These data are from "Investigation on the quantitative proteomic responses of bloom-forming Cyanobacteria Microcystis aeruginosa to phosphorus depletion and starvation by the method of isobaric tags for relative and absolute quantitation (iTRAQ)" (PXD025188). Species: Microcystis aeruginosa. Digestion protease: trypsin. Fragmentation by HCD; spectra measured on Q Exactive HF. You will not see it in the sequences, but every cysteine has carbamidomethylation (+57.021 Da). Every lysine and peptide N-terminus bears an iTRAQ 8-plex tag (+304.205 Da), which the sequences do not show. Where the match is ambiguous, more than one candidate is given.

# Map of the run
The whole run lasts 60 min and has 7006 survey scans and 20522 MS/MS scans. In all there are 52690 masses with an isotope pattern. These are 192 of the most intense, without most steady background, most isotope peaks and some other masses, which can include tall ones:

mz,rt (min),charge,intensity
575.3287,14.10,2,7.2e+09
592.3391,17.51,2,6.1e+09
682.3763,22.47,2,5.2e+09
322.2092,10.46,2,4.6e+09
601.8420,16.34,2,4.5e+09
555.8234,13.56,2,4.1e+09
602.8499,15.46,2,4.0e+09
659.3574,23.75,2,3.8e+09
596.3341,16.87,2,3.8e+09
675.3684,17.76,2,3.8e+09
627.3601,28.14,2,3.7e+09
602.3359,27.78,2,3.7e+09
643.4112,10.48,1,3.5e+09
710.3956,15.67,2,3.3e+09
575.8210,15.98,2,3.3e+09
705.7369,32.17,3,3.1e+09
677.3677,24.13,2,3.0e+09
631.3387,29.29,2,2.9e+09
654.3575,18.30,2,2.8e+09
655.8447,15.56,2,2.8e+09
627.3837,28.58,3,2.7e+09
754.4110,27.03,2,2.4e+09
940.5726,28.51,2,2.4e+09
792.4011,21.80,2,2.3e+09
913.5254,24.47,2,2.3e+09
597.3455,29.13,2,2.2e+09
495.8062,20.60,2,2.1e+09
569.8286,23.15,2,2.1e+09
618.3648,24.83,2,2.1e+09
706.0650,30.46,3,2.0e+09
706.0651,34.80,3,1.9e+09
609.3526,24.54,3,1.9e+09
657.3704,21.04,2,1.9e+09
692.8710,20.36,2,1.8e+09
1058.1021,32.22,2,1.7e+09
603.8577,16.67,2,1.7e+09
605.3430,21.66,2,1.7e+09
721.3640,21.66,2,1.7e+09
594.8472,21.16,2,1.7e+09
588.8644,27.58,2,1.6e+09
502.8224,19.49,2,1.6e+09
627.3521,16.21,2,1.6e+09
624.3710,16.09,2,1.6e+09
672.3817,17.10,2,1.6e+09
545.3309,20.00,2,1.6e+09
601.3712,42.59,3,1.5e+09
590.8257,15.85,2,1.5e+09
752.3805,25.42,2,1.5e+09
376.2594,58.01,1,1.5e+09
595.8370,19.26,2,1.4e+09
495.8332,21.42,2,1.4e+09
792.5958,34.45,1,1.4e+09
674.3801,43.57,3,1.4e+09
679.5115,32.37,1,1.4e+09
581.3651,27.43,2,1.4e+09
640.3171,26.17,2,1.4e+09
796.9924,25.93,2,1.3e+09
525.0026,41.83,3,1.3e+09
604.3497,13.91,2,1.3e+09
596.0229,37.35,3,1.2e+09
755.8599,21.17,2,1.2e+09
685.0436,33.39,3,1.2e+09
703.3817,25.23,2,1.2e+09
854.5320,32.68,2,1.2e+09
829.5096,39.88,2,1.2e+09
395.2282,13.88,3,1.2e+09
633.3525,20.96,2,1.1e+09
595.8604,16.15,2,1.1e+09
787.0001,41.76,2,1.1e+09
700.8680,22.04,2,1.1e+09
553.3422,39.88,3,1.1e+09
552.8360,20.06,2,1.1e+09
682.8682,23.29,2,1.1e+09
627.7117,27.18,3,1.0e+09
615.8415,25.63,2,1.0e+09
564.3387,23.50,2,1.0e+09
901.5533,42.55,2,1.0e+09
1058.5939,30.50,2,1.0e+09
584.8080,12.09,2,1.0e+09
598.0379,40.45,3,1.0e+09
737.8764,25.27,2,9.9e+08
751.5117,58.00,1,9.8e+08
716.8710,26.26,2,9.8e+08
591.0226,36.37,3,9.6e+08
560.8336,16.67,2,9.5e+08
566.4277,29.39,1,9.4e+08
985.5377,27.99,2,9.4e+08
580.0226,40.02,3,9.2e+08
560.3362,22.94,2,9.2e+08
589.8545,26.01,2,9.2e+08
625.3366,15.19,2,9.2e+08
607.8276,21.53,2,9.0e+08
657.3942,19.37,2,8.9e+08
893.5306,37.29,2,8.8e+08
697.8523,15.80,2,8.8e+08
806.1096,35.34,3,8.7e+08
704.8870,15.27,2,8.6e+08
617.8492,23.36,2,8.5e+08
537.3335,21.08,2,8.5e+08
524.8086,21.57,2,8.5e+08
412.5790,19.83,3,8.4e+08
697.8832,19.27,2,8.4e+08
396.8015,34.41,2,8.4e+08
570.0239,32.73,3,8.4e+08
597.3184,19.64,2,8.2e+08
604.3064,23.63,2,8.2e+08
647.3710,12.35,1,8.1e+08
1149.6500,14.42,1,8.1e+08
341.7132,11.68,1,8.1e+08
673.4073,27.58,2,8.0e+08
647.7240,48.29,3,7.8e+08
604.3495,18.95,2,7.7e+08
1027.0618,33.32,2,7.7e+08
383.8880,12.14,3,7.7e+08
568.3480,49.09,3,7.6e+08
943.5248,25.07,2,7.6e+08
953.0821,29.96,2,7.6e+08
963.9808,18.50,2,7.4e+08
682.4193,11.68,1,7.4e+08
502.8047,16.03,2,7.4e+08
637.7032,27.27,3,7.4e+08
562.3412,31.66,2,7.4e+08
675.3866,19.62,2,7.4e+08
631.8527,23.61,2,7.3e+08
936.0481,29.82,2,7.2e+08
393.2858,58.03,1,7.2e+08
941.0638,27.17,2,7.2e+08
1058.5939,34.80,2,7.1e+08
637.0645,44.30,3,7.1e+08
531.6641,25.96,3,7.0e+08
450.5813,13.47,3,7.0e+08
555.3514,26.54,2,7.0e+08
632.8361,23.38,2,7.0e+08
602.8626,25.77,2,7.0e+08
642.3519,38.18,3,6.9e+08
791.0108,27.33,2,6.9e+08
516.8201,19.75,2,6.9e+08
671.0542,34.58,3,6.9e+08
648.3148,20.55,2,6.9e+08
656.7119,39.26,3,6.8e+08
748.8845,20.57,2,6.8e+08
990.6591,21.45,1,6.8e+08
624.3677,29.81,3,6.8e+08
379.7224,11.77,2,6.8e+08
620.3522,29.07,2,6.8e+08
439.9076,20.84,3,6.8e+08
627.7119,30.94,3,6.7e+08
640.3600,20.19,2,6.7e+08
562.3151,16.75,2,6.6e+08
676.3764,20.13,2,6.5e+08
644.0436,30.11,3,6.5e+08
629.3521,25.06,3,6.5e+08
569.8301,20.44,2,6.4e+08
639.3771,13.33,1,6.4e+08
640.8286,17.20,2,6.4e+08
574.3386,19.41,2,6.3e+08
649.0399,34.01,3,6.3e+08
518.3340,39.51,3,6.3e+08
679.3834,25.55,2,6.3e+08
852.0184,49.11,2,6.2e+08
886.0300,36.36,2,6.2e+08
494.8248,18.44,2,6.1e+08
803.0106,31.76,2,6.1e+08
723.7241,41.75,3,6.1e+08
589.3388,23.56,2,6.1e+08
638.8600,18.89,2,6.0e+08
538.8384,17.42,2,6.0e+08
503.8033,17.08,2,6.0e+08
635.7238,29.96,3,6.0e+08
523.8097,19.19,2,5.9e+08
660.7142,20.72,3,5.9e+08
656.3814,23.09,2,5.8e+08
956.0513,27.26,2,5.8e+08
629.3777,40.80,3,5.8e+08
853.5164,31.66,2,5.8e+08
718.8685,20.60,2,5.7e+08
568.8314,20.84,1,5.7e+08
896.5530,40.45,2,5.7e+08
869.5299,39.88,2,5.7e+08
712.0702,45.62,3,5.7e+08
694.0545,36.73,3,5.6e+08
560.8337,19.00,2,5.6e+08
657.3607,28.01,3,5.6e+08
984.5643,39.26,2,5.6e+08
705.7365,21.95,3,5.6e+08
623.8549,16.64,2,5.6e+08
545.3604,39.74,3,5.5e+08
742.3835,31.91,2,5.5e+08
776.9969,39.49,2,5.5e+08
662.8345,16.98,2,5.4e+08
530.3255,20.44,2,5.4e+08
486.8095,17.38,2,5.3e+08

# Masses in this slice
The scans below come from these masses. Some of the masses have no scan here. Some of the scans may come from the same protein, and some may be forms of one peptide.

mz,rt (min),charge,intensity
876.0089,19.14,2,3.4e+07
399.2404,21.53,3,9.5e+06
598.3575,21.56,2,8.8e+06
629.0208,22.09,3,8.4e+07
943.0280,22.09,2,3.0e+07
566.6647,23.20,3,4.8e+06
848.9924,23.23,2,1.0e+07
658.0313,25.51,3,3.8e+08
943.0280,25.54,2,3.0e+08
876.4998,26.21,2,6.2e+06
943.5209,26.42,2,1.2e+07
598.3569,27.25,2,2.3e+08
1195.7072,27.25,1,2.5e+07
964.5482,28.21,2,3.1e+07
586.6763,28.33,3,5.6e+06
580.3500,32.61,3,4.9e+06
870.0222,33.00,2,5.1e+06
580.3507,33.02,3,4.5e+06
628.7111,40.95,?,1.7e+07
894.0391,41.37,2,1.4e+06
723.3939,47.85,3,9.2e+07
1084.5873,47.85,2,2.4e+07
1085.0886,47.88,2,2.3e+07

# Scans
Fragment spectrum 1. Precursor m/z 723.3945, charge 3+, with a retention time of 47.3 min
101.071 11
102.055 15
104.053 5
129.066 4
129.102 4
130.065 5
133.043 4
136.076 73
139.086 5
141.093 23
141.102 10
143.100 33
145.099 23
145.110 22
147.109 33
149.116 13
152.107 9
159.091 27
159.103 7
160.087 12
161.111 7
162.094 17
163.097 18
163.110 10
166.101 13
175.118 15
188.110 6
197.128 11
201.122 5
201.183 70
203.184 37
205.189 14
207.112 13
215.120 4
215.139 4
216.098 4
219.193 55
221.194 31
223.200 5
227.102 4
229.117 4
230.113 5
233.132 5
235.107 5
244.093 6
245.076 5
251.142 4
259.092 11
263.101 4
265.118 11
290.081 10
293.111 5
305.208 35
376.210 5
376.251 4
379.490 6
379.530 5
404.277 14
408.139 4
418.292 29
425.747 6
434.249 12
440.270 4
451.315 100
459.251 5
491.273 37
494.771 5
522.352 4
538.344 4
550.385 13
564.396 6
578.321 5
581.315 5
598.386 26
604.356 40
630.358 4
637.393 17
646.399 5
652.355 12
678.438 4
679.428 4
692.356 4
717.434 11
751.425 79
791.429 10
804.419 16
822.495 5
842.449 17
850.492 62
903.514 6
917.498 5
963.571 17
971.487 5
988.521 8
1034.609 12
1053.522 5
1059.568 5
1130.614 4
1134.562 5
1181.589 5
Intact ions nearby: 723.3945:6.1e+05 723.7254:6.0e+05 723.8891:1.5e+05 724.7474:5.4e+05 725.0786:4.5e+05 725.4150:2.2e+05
Interpretation: ADLFVIAYEDEFK
Probability correct: 99%
From: Membrane protein of uknown function UCP014873 (MAE_59180, B0JJ32)
Annotated peaks:
Imm-E 102.055
Imm-Y 136.076
whole tag 305.208
b1 376.251
int YED 408.139
y1 451.315
b2 491.273
y2 598.386
b3 604.356
b4 751.425
a5 822.495
y4 842.449
b5 850.492
b6 963.571
y5 971.487
b7 1034.609
y6 1134.562

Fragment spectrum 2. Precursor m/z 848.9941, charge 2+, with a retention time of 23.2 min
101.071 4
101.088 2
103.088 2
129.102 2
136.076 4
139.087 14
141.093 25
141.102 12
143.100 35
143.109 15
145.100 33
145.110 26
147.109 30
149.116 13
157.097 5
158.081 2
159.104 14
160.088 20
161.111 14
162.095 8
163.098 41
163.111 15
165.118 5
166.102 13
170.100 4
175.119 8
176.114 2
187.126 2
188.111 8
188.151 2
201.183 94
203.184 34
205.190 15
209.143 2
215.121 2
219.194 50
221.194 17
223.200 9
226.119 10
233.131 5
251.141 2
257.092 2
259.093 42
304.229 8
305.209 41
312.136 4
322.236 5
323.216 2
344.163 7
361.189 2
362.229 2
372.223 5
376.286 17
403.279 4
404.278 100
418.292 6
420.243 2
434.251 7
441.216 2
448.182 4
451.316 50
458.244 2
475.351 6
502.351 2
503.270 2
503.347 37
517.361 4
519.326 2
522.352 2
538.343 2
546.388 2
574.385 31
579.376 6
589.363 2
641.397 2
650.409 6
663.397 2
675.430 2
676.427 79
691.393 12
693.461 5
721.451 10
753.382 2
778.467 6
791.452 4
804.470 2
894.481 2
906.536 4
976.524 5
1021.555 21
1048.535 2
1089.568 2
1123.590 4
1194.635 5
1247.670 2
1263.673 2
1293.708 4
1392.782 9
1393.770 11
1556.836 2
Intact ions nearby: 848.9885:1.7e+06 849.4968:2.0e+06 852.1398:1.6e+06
Interpretation: VVAFGQDPQK
Probability correct: 99%
From: CP12 polypeptide (MAE_59170, B0JJ31)
Annotated peaks:
Imm-Q 101.071
whole tag 305.209
a1 376.286
b1 404.278
int FGQD 448.182
y1 451.316
a2 475.351
b2 503.347
a3 546.388
b3 574.385
y2 579.376
y3 676.427
a4 693.461
b4 721.451
b5 778.467
y4 791.452
b6 906.536
y6 976.524
b7 1021.555
y7 1123.590
y8 1194.635
y9 1293.708

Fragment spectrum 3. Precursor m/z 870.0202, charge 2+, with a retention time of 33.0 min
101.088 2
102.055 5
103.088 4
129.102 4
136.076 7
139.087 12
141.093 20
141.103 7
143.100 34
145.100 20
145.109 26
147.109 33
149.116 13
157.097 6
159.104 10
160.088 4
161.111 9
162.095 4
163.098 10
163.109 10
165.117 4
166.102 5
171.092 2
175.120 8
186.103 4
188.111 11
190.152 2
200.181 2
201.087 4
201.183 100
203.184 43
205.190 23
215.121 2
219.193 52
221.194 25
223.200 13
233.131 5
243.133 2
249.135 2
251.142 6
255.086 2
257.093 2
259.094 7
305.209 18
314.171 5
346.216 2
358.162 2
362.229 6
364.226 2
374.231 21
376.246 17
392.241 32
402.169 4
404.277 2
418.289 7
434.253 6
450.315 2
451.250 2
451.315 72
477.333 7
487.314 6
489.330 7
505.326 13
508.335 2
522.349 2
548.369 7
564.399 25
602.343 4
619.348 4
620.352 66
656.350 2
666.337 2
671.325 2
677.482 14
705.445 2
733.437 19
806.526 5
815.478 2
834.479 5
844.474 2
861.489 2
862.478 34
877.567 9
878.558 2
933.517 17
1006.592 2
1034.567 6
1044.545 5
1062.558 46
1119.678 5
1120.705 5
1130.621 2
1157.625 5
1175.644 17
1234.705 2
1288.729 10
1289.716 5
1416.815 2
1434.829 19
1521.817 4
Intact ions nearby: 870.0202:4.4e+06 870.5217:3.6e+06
Interpretation: SLDLEAEIIK
Probability correct: 99%
From: CP12 polypeptide (MAE_59170, B0JJ31)
Annotated peaks:
Imm-E 102.055
whole tag 305.209
int LEA 314.171
b1 392.241
y1 451.315
a2 477.333
b2-H2O 487.314
b2 505.326
y2 564.399
b3-H2O 602.343
b3 620.352
y3 677.482
a4 705.445
b4 733.437
y4 806.526
a5 834.479
b5-H2O 844.474
b5 862.478
y5 877.567
b6 933.517
y6 1006.592
a7 1034.567
b7-H2O 1044.545
b7 1062.558
y7 1119.678
b8-H2O 1157.625
b8 1175.644
y8 1234.705
b9 1288.729

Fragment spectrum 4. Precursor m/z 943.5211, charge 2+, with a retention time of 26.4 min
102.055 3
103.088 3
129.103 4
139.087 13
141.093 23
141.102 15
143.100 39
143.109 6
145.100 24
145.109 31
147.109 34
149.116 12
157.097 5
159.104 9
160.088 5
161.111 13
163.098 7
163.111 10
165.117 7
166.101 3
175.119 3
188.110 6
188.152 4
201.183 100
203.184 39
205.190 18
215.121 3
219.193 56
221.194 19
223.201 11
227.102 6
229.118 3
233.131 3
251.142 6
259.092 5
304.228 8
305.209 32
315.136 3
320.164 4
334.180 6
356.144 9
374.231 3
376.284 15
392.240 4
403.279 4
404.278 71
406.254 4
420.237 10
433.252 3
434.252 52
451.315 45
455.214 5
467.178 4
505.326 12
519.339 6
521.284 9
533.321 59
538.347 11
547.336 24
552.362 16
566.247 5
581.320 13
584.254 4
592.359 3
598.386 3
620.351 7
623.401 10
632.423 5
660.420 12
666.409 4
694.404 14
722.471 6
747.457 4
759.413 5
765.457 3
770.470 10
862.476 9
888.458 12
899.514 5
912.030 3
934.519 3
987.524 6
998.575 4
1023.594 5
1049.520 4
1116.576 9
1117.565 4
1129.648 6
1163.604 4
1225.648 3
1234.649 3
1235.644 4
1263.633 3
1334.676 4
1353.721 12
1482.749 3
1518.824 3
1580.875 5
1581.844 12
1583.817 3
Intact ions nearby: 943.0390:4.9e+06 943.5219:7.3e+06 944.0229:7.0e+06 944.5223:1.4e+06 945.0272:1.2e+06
Interpretation: VEPQ[+0.9840]EVEFATK
Probability correct: 95%
From: Uncharacterized protein (MAE_15680, B0JV56)
Annotated peaks:
Imm-E 102.055
whole tag 305.209
int EPQ[+0.9840] 356.144
a1 376.284
b1 404.278
y1 451.315
int PQ[+0.9840]EV 455.214
a2 505.326
b2 533.321
y2 552.362
int PQ[+0.9840]EVE 584.254
y3 623.401
b4 759.413
y4 770.470
b5 888.458
y5 899.514
parent-H2O++ 934.519
b6 987.524
y6 998.575
b7 1116.576
a8 1235.644
b8 1263.633
b9 1334.676
y9 1353.721
y10 1482.749

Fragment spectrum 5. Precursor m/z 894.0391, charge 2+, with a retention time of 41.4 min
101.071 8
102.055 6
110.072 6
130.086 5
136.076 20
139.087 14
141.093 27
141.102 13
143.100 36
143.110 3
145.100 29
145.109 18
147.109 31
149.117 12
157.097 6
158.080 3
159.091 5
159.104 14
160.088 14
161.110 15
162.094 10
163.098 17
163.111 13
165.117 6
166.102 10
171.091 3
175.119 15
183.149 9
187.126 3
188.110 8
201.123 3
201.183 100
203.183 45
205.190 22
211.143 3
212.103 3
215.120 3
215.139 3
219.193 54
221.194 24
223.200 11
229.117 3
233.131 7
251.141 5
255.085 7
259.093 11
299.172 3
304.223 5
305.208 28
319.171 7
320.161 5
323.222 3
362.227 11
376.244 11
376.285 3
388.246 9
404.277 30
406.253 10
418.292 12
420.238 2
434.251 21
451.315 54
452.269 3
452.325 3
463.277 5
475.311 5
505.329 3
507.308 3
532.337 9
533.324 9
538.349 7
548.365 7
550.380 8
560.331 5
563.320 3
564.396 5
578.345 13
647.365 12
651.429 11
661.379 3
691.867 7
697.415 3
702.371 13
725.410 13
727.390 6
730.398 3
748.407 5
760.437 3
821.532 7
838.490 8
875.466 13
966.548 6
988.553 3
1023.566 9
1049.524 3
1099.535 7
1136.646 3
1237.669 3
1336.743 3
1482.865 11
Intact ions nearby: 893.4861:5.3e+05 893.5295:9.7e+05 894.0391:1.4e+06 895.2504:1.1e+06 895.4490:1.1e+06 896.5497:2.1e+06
Interpretation: TTAFLQGILSK
Probability correct: 90%
From: Putative N-acetylmannosamine-6-phosphate 2-epimerase (nanE, B0JUS7)
Annotated peaks:
Imm-Q 101.071
whole tag 305.208
b1 406.253
y1 451.315
b2 507.308
y2 538.349
b3-H2O 560.331
b3 578.345
y3 651.429
a4 697.415
b4 725.410
y5 821.532
b5 838.490
b6 966.548
b7 1023.566
b8 1136.646
b10 1336.743

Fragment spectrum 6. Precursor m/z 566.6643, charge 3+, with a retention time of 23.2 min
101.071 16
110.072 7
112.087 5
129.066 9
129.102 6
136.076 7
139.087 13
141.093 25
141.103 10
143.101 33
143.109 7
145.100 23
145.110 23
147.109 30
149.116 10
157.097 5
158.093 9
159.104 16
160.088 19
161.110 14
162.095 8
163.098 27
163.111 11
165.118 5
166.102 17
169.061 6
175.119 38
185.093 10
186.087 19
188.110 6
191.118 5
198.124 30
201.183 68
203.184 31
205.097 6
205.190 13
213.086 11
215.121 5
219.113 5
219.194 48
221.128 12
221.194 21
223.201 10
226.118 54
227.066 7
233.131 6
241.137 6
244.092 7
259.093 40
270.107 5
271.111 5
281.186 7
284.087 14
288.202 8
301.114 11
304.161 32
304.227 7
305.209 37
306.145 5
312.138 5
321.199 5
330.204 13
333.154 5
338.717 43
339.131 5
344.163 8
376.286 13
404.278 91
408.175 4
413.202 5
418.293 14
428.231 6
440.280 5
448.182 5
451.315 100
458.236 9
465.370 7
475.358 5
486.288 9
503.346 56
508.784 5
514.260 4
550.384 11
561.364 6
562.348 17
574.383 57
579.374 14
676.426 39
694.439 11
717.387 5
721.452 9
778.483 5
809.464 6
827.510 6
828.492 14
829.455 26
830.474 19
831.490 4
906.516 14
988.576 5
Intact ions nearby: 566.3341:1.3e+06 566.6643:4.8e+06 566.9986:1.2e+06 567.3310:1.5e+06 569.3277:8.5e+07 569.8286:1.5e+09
Interpretation: VVAFGQDPQK with an M+1 precursor
Probability correct: 99%
From: CP12 polypeptide (MAE_59170, B0JJ31)
Annotated peaks:
Imm-Q 101.071
int GQD 301.114
whole tag 305.209
y3-NH3++ 330.204
int FGQ 333.154
y3++ 338.717
a1 376.286
b1 404.278
int FGQD 448.182
y1 451.315
b2 503.346
y2-H2O 561.364
y2-NH3 562.348
b3 574.383
y2 579.374
y3 676.426
b4 721.452

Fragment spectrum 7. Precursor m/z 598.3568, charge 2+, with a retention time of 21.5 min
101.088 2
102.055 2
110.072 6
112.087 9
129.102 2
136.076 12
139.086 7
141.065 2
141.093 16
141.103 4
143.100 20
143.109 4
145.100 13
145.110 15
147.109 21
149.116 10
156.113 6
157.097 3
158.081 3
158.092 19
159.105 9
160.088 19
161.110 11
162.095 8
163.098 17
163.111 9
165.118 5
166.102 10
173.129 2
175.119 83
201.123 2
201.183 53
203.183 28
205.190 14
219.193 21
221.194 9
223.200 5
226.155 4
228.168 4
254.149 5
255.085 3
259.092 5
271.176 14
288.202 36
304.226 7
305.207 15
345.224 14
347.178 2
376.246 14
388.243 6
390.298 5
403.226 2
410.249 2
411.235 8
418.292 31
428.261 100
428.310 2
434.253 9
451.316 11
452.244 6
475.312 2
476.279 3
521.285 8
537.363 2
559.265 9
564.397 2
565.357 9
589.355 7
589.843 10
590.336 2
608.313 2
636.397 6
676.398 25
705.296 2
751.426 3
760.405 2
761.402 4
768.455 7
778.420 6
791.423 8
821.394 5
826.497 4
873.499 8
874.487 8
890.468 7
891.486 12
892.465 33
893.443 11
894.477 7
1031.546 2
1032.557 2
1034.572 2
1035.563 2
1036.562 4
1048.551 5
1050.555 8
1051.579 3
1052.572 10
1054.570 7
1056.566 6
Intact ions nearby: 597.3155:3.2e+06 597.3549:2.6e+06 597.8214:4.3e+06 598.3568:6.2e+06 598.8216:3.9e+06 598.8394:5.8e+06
Interpretation: LFANTGIR
Probability correct: 95%
From: CP12 polypeptide (MAE_59170, B0JJ31)
Annotated peaks:
Imm-R-NH3 112.087
y1-NH3 158.092
y1 175.119
y2-NH3 271.176
y2 288.202
y3 345.224
a1 390.298
b1 418.292
y4-H2O 428.261
a2 537.363
b2 565.357
parent-H2O++ 589.355
parent-NH3++ 589.843
b3 636.397
y7-H2O 760.405
y7-NH3 761.402
y7 778.420
b6-NH3 891.486

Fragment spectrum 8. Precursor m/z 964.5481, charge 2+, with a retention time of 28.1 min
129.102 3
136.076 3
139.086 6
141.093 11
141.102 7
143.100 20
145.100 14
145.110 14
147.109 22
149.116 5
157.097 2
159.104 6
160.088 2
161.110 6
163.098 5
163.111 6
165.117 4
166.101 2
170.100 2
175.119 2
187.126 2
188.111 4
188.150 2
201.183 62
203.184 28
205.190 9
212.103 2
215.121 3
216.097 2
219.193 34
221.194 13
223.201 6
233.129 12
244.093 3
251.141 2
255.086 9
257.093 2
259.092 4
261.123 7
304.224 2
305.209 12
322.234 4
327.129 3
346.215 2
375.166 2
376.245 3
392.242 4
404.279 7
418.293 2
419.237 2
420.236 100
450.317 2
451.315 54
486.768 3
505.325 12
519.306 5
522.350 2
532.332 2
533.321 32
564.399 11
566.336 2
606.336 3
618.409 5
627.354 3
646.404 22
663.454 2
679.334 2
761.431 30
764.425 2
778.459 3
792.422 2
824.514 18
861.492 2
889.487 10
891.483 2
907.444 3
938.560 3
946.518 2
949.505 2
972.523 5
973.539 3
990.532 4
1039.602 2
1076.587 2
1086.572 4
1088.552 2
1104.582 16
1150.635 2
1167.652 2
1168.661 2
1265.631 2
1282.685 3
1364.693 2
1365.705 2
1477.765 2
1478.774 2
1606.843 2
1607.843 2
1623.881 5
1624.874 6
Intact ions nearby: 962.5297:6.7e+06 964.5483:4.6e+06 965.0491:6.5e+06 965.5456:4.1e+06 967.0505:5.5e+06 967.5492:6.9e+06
Interpretation: unidentified

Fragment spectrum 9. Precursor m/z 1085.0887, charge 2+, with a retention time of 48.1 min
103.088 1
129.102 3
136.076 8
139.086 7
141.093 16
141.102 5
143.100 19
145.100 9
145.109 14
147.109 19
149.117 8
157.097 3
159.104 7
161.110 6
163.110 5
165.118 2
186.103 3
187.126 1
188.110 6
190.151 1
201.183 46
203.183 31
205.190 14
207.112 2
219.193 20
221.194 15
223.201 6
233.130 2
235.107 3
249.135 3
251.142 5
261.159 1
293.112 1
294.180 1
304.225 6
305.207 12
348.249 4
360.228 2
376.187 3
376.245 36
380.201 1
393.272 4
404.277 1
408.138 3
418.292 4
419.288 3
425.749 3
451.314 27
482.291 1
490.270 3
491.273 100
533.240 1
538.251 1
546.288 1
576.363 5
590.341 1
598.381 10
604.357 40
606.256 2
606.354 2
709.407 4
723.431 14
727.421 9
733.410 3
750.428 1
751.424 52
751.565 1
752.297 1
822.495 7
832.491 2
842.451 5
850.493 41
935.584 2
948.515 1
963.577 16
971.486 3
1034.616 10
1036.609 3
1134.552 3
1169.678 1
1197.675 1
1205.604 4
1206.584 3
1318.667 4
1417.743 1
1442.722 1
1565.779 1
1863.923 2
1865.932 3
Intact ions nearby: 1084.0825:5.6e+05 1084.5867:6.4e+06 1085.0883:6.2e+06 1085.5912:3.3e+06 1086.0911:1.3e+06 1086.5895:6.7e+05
Interpretation: ADLFVIAYEDEFK with an M+1 precursor
Probability correct: 99%
From: Membrane protein of uknown function UCP014873 (MAE_59180, B0JJ32)
Annotated peaks:
Imm-Y 136.076
int AY-CO 207.112
int AY 235.107
int LF 261.159
int YE 293.112
a1 348.249
int LFV 360.228
b1 376.245
int YED 408.138
y1 451.314
b2 491.273
a3 576.363
y2 598.381
b3 604.357
y3-H2O 709.407
a4 723.431
y3 727.421
b4-H2O 733.410
b4 751.424
a5 822.495
b5-H2O 832.491
y4 842.451
b5 850.493
a6 935.584
b6 963.577
y5 971.486
b7 1034.616
y6 1134.552
a8 1169.678
b8 1197.675
y7 1205.604
y8 1318.667
y9 1417.743

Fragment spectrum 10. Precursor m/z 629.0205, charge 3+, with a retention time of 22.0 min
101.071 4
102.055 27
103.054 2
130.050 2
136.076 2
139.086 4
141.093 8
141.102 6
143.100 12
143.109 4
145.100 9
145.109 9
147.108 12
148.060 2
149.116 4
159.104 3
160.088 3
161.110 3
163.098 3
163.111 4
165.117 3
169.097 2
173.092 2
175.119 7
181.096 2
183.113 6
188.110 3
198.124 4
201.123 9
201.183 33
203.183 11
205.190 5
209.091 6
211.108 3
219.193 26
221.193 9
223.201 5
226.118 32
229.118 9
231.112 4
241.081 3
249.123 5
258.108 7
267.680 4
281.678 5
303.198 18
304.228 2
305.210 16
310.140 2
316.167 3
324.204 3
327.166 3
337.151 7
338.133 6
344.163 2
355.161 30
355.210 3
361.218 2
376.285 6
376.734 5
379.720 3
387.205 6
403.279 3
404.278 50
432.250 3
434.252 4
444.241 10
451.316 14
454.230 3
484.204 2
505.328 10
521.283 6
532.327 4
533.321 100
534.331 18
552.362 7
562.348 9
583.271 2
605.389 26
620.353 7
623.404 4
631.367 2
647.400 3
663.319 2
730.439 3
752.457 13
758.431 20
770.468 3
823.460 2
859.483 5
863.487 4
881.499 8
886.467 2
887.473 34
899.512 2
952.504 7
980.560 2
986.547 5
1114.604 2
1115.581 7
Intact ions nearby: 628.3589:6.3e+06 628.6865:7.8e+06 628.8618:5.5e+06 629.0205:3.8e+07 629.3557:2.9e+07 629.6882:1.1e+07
Against scan 4, the neutral mass is about 0.99 Da lighter. Shared peaks include that scan's b1, b2, y1, y2, y3, y4 and y5. Moved by the same mass: that scan's b4 to 758.431, b5 to 887.473, b6 to 986.547, b7 to 1115.581.
Interpretation: VEPQEVEFATK
Probability correct: 99%
From: Uncharacterized protein (MAE_15680, B0JV56)
Annotated peaks:
Imm-Q 101.071
Imm-E 102.055
y2-H2O++ 267.680
y3-H2O++ 303.198
whole tag 305.210
int EPQ-H2O 337.151
int EPQ 355.161
a1 376.285
y4-H2O++ 376.734
b1 404.278
y1 451.316
int PQEV 454.230
int EPQE 484.204
a2 505.328
b2 533.321
y2 552.362
int PQEVE 583.271
y3-H2O 605.389
y3 623.404
a4 730.439
y4-H2O 752.457
b4 758.431
y4 770.468
a5 859.483
y5-H2O 881.499
b5 887.473
y5 899.512
y6-H2O 980.560
b6 986.547
b7 1115.581

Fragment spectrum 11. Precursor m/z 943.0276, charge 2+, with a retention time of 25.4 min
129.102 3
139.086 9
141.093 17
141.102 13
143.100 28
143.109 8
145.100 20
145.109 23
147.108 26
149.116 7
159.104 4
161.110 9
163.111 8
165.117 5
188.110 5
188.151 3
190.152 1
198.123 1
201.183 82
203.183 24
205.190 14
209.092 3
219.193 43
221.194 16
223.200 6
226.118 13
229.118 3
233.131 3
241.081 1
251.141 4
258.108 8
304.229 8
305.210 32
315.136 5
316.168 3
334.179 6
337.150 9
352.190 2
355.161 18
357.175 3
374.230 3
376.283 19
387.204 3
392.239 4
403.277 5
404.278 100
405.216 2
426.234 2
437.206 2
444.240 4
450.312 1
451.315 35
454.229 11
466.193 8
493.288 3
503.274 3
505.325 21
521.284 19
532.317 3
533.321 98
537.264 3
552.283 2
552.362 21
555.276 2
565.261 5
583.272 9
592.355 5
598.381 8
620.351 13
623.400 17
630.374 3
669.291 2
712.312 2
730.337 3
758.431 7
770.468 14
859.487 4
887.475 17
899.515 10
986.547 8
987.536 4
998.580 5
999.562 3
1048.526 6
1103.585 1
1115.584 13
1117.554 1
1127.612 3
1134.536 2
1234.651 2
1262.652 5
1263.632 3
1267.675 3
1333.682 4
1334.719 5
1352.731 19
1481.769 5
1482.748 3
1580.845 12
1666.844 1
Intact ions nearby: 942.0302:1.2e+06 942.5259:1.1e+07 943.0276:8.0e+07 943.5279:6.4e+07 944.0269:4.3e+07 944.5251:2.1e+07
The same neutral mass as scan 10, in a different charge state, but 3 min later. The peaks in common include scan 10's b5, b6, b7, y1, y2, y3, y4 and y5.
Interpretation: VEPQEVEFATK
Probability correct: 99%
From: Uncharacterized protein (MAE_15680, B0JV56)
Annotated peaks:
whole tag 305.210
int EPQ-H2O 337.150
int EPQ 355.161
int QEV 357.175
a1 376.283
b1 404.278
y1 451.315
int PQEV 454.229
a2 505.325
b2 533.321
y2 552.362
int PQEVE 583.272
y3 623.400
b3 630.374
int PQEVEF 730.337
b4 758.431
y4 770.468
b5 887.475
y5 899.515
b6 986.547
y6 998.580
b7 1115.584
y7 1127.612
a8 1234.651
b8 1262.652
b9 1333.682
y9-H2O 1334.719
y9 1352.731
y10 1481.769

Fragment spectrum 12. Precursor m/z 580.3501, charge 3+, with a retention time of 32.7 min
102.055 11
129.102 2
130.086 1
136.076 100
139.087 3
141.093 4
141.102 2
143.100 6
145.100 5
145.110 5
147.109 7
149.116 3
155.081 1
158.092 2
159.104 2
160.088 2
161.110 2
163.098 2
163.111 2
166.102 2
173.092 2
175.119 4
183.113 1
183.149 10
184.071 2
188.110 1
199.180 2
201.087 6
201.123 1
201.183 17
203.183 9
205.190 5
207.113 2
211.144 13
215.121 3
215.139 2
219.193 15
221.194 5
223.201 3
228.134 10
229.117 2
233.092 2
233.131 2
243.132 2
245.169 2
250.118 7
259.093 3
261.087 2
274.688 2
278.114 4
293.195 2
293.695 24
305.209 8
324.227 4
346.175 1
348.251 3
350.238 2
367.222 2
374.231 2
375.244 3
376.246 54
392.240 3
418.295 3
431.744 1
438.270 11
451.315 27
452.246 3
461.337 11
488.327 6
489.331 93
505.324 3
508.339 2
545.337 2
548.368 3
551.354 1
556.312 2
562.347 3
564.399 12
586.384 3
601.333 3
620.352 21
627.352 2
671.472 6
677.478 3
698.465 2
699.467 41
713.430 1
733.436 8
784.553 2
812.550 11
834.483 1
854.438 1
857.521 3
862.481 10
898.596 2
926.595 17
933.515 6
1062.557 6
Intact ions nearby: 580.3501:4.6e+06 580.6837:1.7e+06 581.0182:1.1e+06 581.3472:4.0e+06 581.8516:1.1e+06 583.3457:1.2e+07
The same neutral mass as scan 3, in a different charge state and at about the same time. Shared peaks include that scan's b3, b4, b5, b6, b7, y1, y2 and y3.
Interpretation: SLDLEAEIIK
Probability correct: 90%
From: CP12 polypeptide (MAE_59170, B0JJ31)
Annotated peaks:
Imm-E 102.055
whole tag 305.209
b1 392.240
y1 451.315
b2 505.324
y2 564.399
b3 620.352
y3 677.478
b4 733.436
a5 834.483
b5 862.481
b6 933.515
b7 1062.557

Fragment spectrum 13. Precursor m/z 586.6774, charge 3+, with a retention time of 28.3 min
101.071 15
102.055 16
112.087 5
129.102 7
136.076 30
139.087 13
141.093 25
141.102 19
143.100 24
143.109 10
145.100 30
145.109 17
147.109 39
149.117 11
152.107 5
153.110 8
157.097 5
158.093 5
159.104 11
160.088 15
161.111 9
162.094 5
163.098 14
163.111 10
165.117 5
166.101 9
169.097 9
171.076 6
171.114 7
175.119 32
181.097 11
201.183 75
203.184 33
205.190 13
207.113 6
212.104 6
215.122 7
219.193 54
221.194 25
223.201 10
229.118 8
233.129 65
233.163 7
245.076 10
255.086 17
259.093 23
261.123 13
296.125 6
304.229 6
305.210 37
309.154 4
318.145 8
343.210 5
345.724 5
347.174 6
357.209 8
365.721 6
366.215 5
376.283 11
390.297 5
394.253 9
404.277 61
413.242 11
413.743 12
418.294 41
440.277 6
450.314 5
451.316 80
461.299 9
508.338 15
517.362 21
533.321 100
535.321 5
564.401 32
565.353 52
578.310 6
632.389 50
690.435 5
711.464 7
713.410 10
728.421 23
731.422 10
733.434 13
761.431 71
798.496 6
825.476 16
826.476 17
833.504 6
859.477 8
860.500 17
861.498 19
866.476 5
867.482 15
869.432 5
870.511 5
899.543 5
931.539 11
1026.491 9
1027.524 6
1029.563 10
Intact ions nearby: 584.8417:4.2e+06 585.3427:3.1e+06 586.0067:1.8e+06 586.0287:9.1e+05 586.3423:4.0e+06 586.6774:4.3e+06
Interpretation: VLDEVAPYGGK with an M+2 precursor
Probability correct: 99%
From: Membrane protein of uknown function UCP014873 (MAE_59180, B0JJ32)
Annotated peaks:
Imm-E 102.055
Imm-Y 136.076
whole tag 305.210
int PYG 318.145
a1 376.283
b1 404.277
y5++ 413.242
y5++ isotope 413.743
y1 451.316
y2 508.338
b2 517.362
y3 565.353
b3 632.389
y4 728.421
a4 733.434
b4 761.431
y5 825.476
y5 isotope 826.476
b5 860.500
b5 isotope 861.498
b6 931.539

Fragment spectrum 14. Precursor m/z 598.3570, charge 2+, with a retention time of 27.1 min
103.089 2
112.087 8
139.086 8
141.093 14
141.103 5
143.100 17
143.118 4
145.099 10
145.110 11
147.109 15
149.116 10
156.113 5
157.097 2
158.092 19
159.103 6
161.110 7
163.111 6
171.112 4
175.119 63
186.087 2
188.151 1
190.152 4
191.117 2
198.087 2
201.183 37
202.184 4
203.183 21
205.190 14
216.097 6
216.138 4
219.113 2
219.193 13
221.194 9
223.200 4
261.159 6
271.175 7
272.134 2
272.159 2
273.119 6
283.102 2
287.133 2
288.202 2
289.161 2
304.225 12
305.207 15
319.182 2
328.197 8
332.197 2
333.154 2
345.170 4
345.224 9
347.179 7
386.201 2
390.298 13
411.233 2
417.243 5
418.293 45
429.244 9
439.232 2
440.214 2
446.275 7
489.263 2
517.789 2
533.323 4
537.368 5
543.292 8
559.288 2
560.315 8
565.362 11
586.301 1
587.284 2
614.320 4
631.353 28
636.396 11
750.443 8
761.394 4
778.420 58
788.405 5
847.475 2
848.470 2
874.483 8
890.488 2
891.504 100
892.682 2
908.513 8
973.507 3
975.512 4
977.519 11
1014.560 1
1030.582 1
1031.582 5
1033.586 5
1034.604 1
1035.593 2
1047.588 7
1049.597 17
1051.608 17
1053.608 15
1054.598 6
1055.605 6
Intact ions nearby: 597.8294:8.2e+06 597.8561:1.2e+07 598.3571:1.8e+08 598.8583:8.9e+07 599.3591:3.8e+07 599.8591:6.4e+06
The same precursor as scan 7, but 6 min later. The peaks in common include scan 7's b1, b2, b3, y1, y2, y3 and y7.
Interpretation: LFANTGIR
Probability correct: 99%
From: CP12 polypeptide (MAE_59170, B0JJ31)
Annotated peaks:
Imm-R-NH3 112.087
int GI-CO 143.118
y1-NH3 158.092
int GI 171.112
y1 175.119
int AN 186.087
int FA-CO 191.117
int NT-H2O 198.087
int NT 216.097
int FA 219.113
y2-NH3 271.175
int TGI 272.159
int NTG 273.119
int ANT 287.133
y2 288.202
y3-NH3 328.197
int FAN 333.154
y3 345.224
int NTGI 386.201
a1 390.298
b1 418.293
y4-NH3 429.244
y4 446.275
a2 537.368
y5-NH3 543.292
y5 560.315
b2 565.362
y6-NH3 614.320
y6 631.353
b3 636.396
b4 750.443
y7-NH3 761.394
y7 778.420
b6 908.513

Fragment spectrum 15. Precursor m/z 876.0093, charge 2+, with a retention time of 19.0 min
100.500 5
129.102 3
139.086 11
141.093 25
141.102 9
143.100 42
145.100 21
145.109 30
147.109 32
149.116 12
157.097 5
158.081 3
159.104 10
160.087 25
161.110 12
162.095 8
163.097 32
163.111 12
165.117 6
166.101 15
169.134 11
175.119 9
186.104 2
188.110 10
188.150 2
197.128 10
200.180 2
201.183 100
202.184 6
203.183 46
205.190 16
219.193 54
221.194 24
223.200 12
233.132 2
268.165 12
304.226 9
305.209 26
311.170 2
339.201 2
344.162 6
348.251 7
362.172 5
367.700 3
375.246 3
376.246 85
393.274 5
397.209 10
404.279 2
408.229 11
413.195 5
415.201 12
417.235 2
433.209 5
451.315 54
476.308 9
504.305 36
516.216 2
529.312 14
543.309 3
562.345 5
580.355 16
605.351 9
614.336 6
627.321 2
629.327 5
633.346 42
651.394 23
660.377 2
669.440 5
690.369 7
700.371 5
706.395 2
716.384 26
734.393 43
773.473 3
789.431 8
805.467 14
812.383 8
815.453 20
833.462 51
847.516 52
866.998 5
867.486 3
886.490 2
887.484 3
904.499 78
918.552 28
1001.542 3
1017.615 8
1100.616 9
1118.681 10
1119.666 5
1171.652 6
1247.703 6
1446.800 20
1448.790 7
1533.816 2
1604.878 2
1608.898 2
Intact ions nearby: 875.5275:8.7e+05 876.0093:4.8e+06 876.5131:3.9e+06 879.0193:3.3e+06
Interpretation: AVESAAAPVAEK
Probability correct: 99%
From: Uncharacterized protein (MAE_15680, B0JV56)
Annotated peaks:
int APV 268.165
whole tag 305.209
int AAAP 311.170
int AAPV 339.201
a1 348.251
b1 376.246
int PVAE 397.209
y1 451.315
y2-H2O 562.345
y2 580.355
y3 651.394
a6 805.467
b6-H2O 815.453
b6 833.462
y5 847.516
parent-H2O++ 866.998
parent-NH3++ 867.486
b7-H2O 886.490
b7 904.499
y6 918.552
b8 1001.542
b9 1100.616
b10 1171.652

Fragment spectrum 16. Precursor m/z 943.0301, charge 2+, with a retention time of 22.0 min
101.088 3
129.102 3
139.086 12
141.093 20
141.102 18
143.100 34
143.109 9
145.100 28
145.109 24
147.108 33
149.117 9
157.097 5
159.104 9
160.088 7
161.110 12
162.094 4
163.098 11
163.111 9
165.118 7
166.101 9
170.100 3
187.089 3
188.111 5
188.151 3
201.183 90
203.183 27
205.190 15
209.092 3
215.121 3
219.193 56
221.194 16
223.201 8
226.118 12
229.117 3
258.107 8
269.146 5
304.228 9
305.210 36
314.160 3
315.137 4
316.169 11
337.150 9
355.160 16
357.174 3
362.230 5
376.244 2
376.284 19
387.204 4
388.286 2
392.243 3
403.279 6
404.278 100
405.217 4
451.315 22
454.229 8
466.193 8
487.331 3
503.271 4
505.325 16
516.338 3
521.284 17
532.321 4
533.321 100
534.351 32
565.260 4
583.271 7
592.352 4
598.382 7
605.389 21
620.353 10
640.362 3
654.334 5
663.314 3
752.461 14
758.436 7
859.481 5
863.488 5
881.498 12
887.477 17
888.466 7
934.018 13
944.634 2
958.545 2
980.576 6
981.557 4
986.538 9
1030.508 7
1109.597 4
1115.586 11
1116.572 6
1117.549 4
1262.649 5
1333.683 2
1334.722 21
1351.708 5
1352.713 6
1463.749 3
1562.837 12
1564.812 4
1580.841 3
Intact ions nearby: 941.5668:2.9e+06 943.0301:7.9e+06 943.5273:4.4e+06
The same precursor as scan 11, but 3 min earlier. The peaks in common include scan 11's b4, b5, b6, b7, b8, b9, y1 and y9.
Interpretation: VEPQEVEFATK
Probability correct: 99%
From: Uncharacterized protein (MAE_15680, B0JV56)
Annotated peaks:
whole tag 305.210
int EPQ-H2O 337.150
int EPQ 355.160
int QEV 357.174
a1 376.284
b1 404.278
y1 451.315
int PQEV 454.229
a2 505.325
b2 533.321
y2-H2O 534.351
int PQEVE 583.271
y3-H2O 605.389
y4-H2O 752.461
b4 758.436
a5 859.481
y5-H2O 881.498
b5 887.477
parent-H2O++ 934.018
a6 958.545
y6-H2O 980.576
y6-NH3 981.557
b6 986.538
y7-H2O 1109.597
b7 1115.586
b8 1262.649
b9 1333.683
y9-H2O 1334.722
y9 1352.713
y10-H2O 1463.749

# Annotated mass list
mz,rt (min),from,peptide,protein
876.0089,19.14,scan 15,AVESAAAPVAEK,Uncharacterized protein (B0JV56)
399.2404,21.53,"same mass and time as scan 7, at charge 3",LFANTGIR,CP12 polypeptide (B0JJ31)
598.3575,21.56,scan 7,LFANTGIR,CP12 polypeptide (B0JJ31)
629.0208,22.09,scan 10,VEPQEVEFATK,Uncharacterized protein (B0JV56)
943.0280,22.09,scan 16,VEPQEVEFATK,Uncharacterized protein (B0JV56)
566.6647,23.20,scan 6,VVAFGQDPQK with an M+1 precursor,CP12 polypeptide (B0JJ31)
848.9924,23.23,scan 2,VVAFGQDPQK,CP12 polypeptide (B0JJ31)
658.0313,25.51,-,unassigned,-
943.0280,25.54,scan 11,VEPQEVEFATK,Uncharacterized protein (B0JV56)
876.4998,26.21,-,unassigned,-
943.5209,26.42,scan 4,VEPQ[+0.9840]EVEFATK,Uncharacterized protein (B0JV56)
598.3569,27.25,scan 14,LFANTGIR,CP12 polypeptide (B0JJ31)
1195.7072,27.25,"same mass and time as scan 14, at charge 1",LFANTGIR,CP12 polypeptide (B0JJ31)
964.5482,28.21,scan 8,unassigned,-
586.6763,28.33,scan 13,VLDEVAPYGGK with an M+2 precursor,Membrane protein of uknown function UCP014873 (B0JJ32)
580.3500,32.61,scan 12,SLDLEAEIIK,CP12 polypeptide (B0JJ31)
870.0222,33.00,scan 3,SLDLEAEIIK,CP12 polypeptide (B0JJ31)
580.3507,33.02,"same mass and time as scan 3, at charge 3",SLDLEAEIIK,CP12 polypeptide (B0JJ31)
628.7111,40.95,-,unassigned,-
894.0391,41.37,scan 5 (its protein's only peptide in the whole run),TTAFLQGILSK,nanE (rests on one peptide)
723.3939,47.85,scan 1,ADLFVIAYEDEFK,Membrane protein of uknown function UCP014873 (B0JJ32)
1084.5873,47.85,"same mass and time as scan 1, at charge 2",ADLFVIAYEDEFK,Membrane protein of uknown function UCP014873 (B0JJ32)
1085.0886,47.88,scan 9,ADLFVIAYEDEFK with an M+1 precursor,Membrane protein of uknown function UCP014873 (B0JJ32)

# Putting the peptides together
- Scans 1, 9 and 13: 2 peptides of Membrane protein of uknown function UCP014873 (MAE_59180, B0JJ32). These scans cover residues 2-14 and 130-140 of its 168 residues.
- Scans 2, 3, 6, 7, 12 and 14: 3 peptides of CP12 polypeptide (MAE_59170, B0JJ31). These scans cover residues 52-61, 87-94 and 124-133 of its 197 residues.
- Scans 4, 10, 11, 15 and 16: 2 peptides of Uncharacterized protein (MAE_15680, B0JV56). These scans cover residues 43-54 and 88-98 of its 131 residues.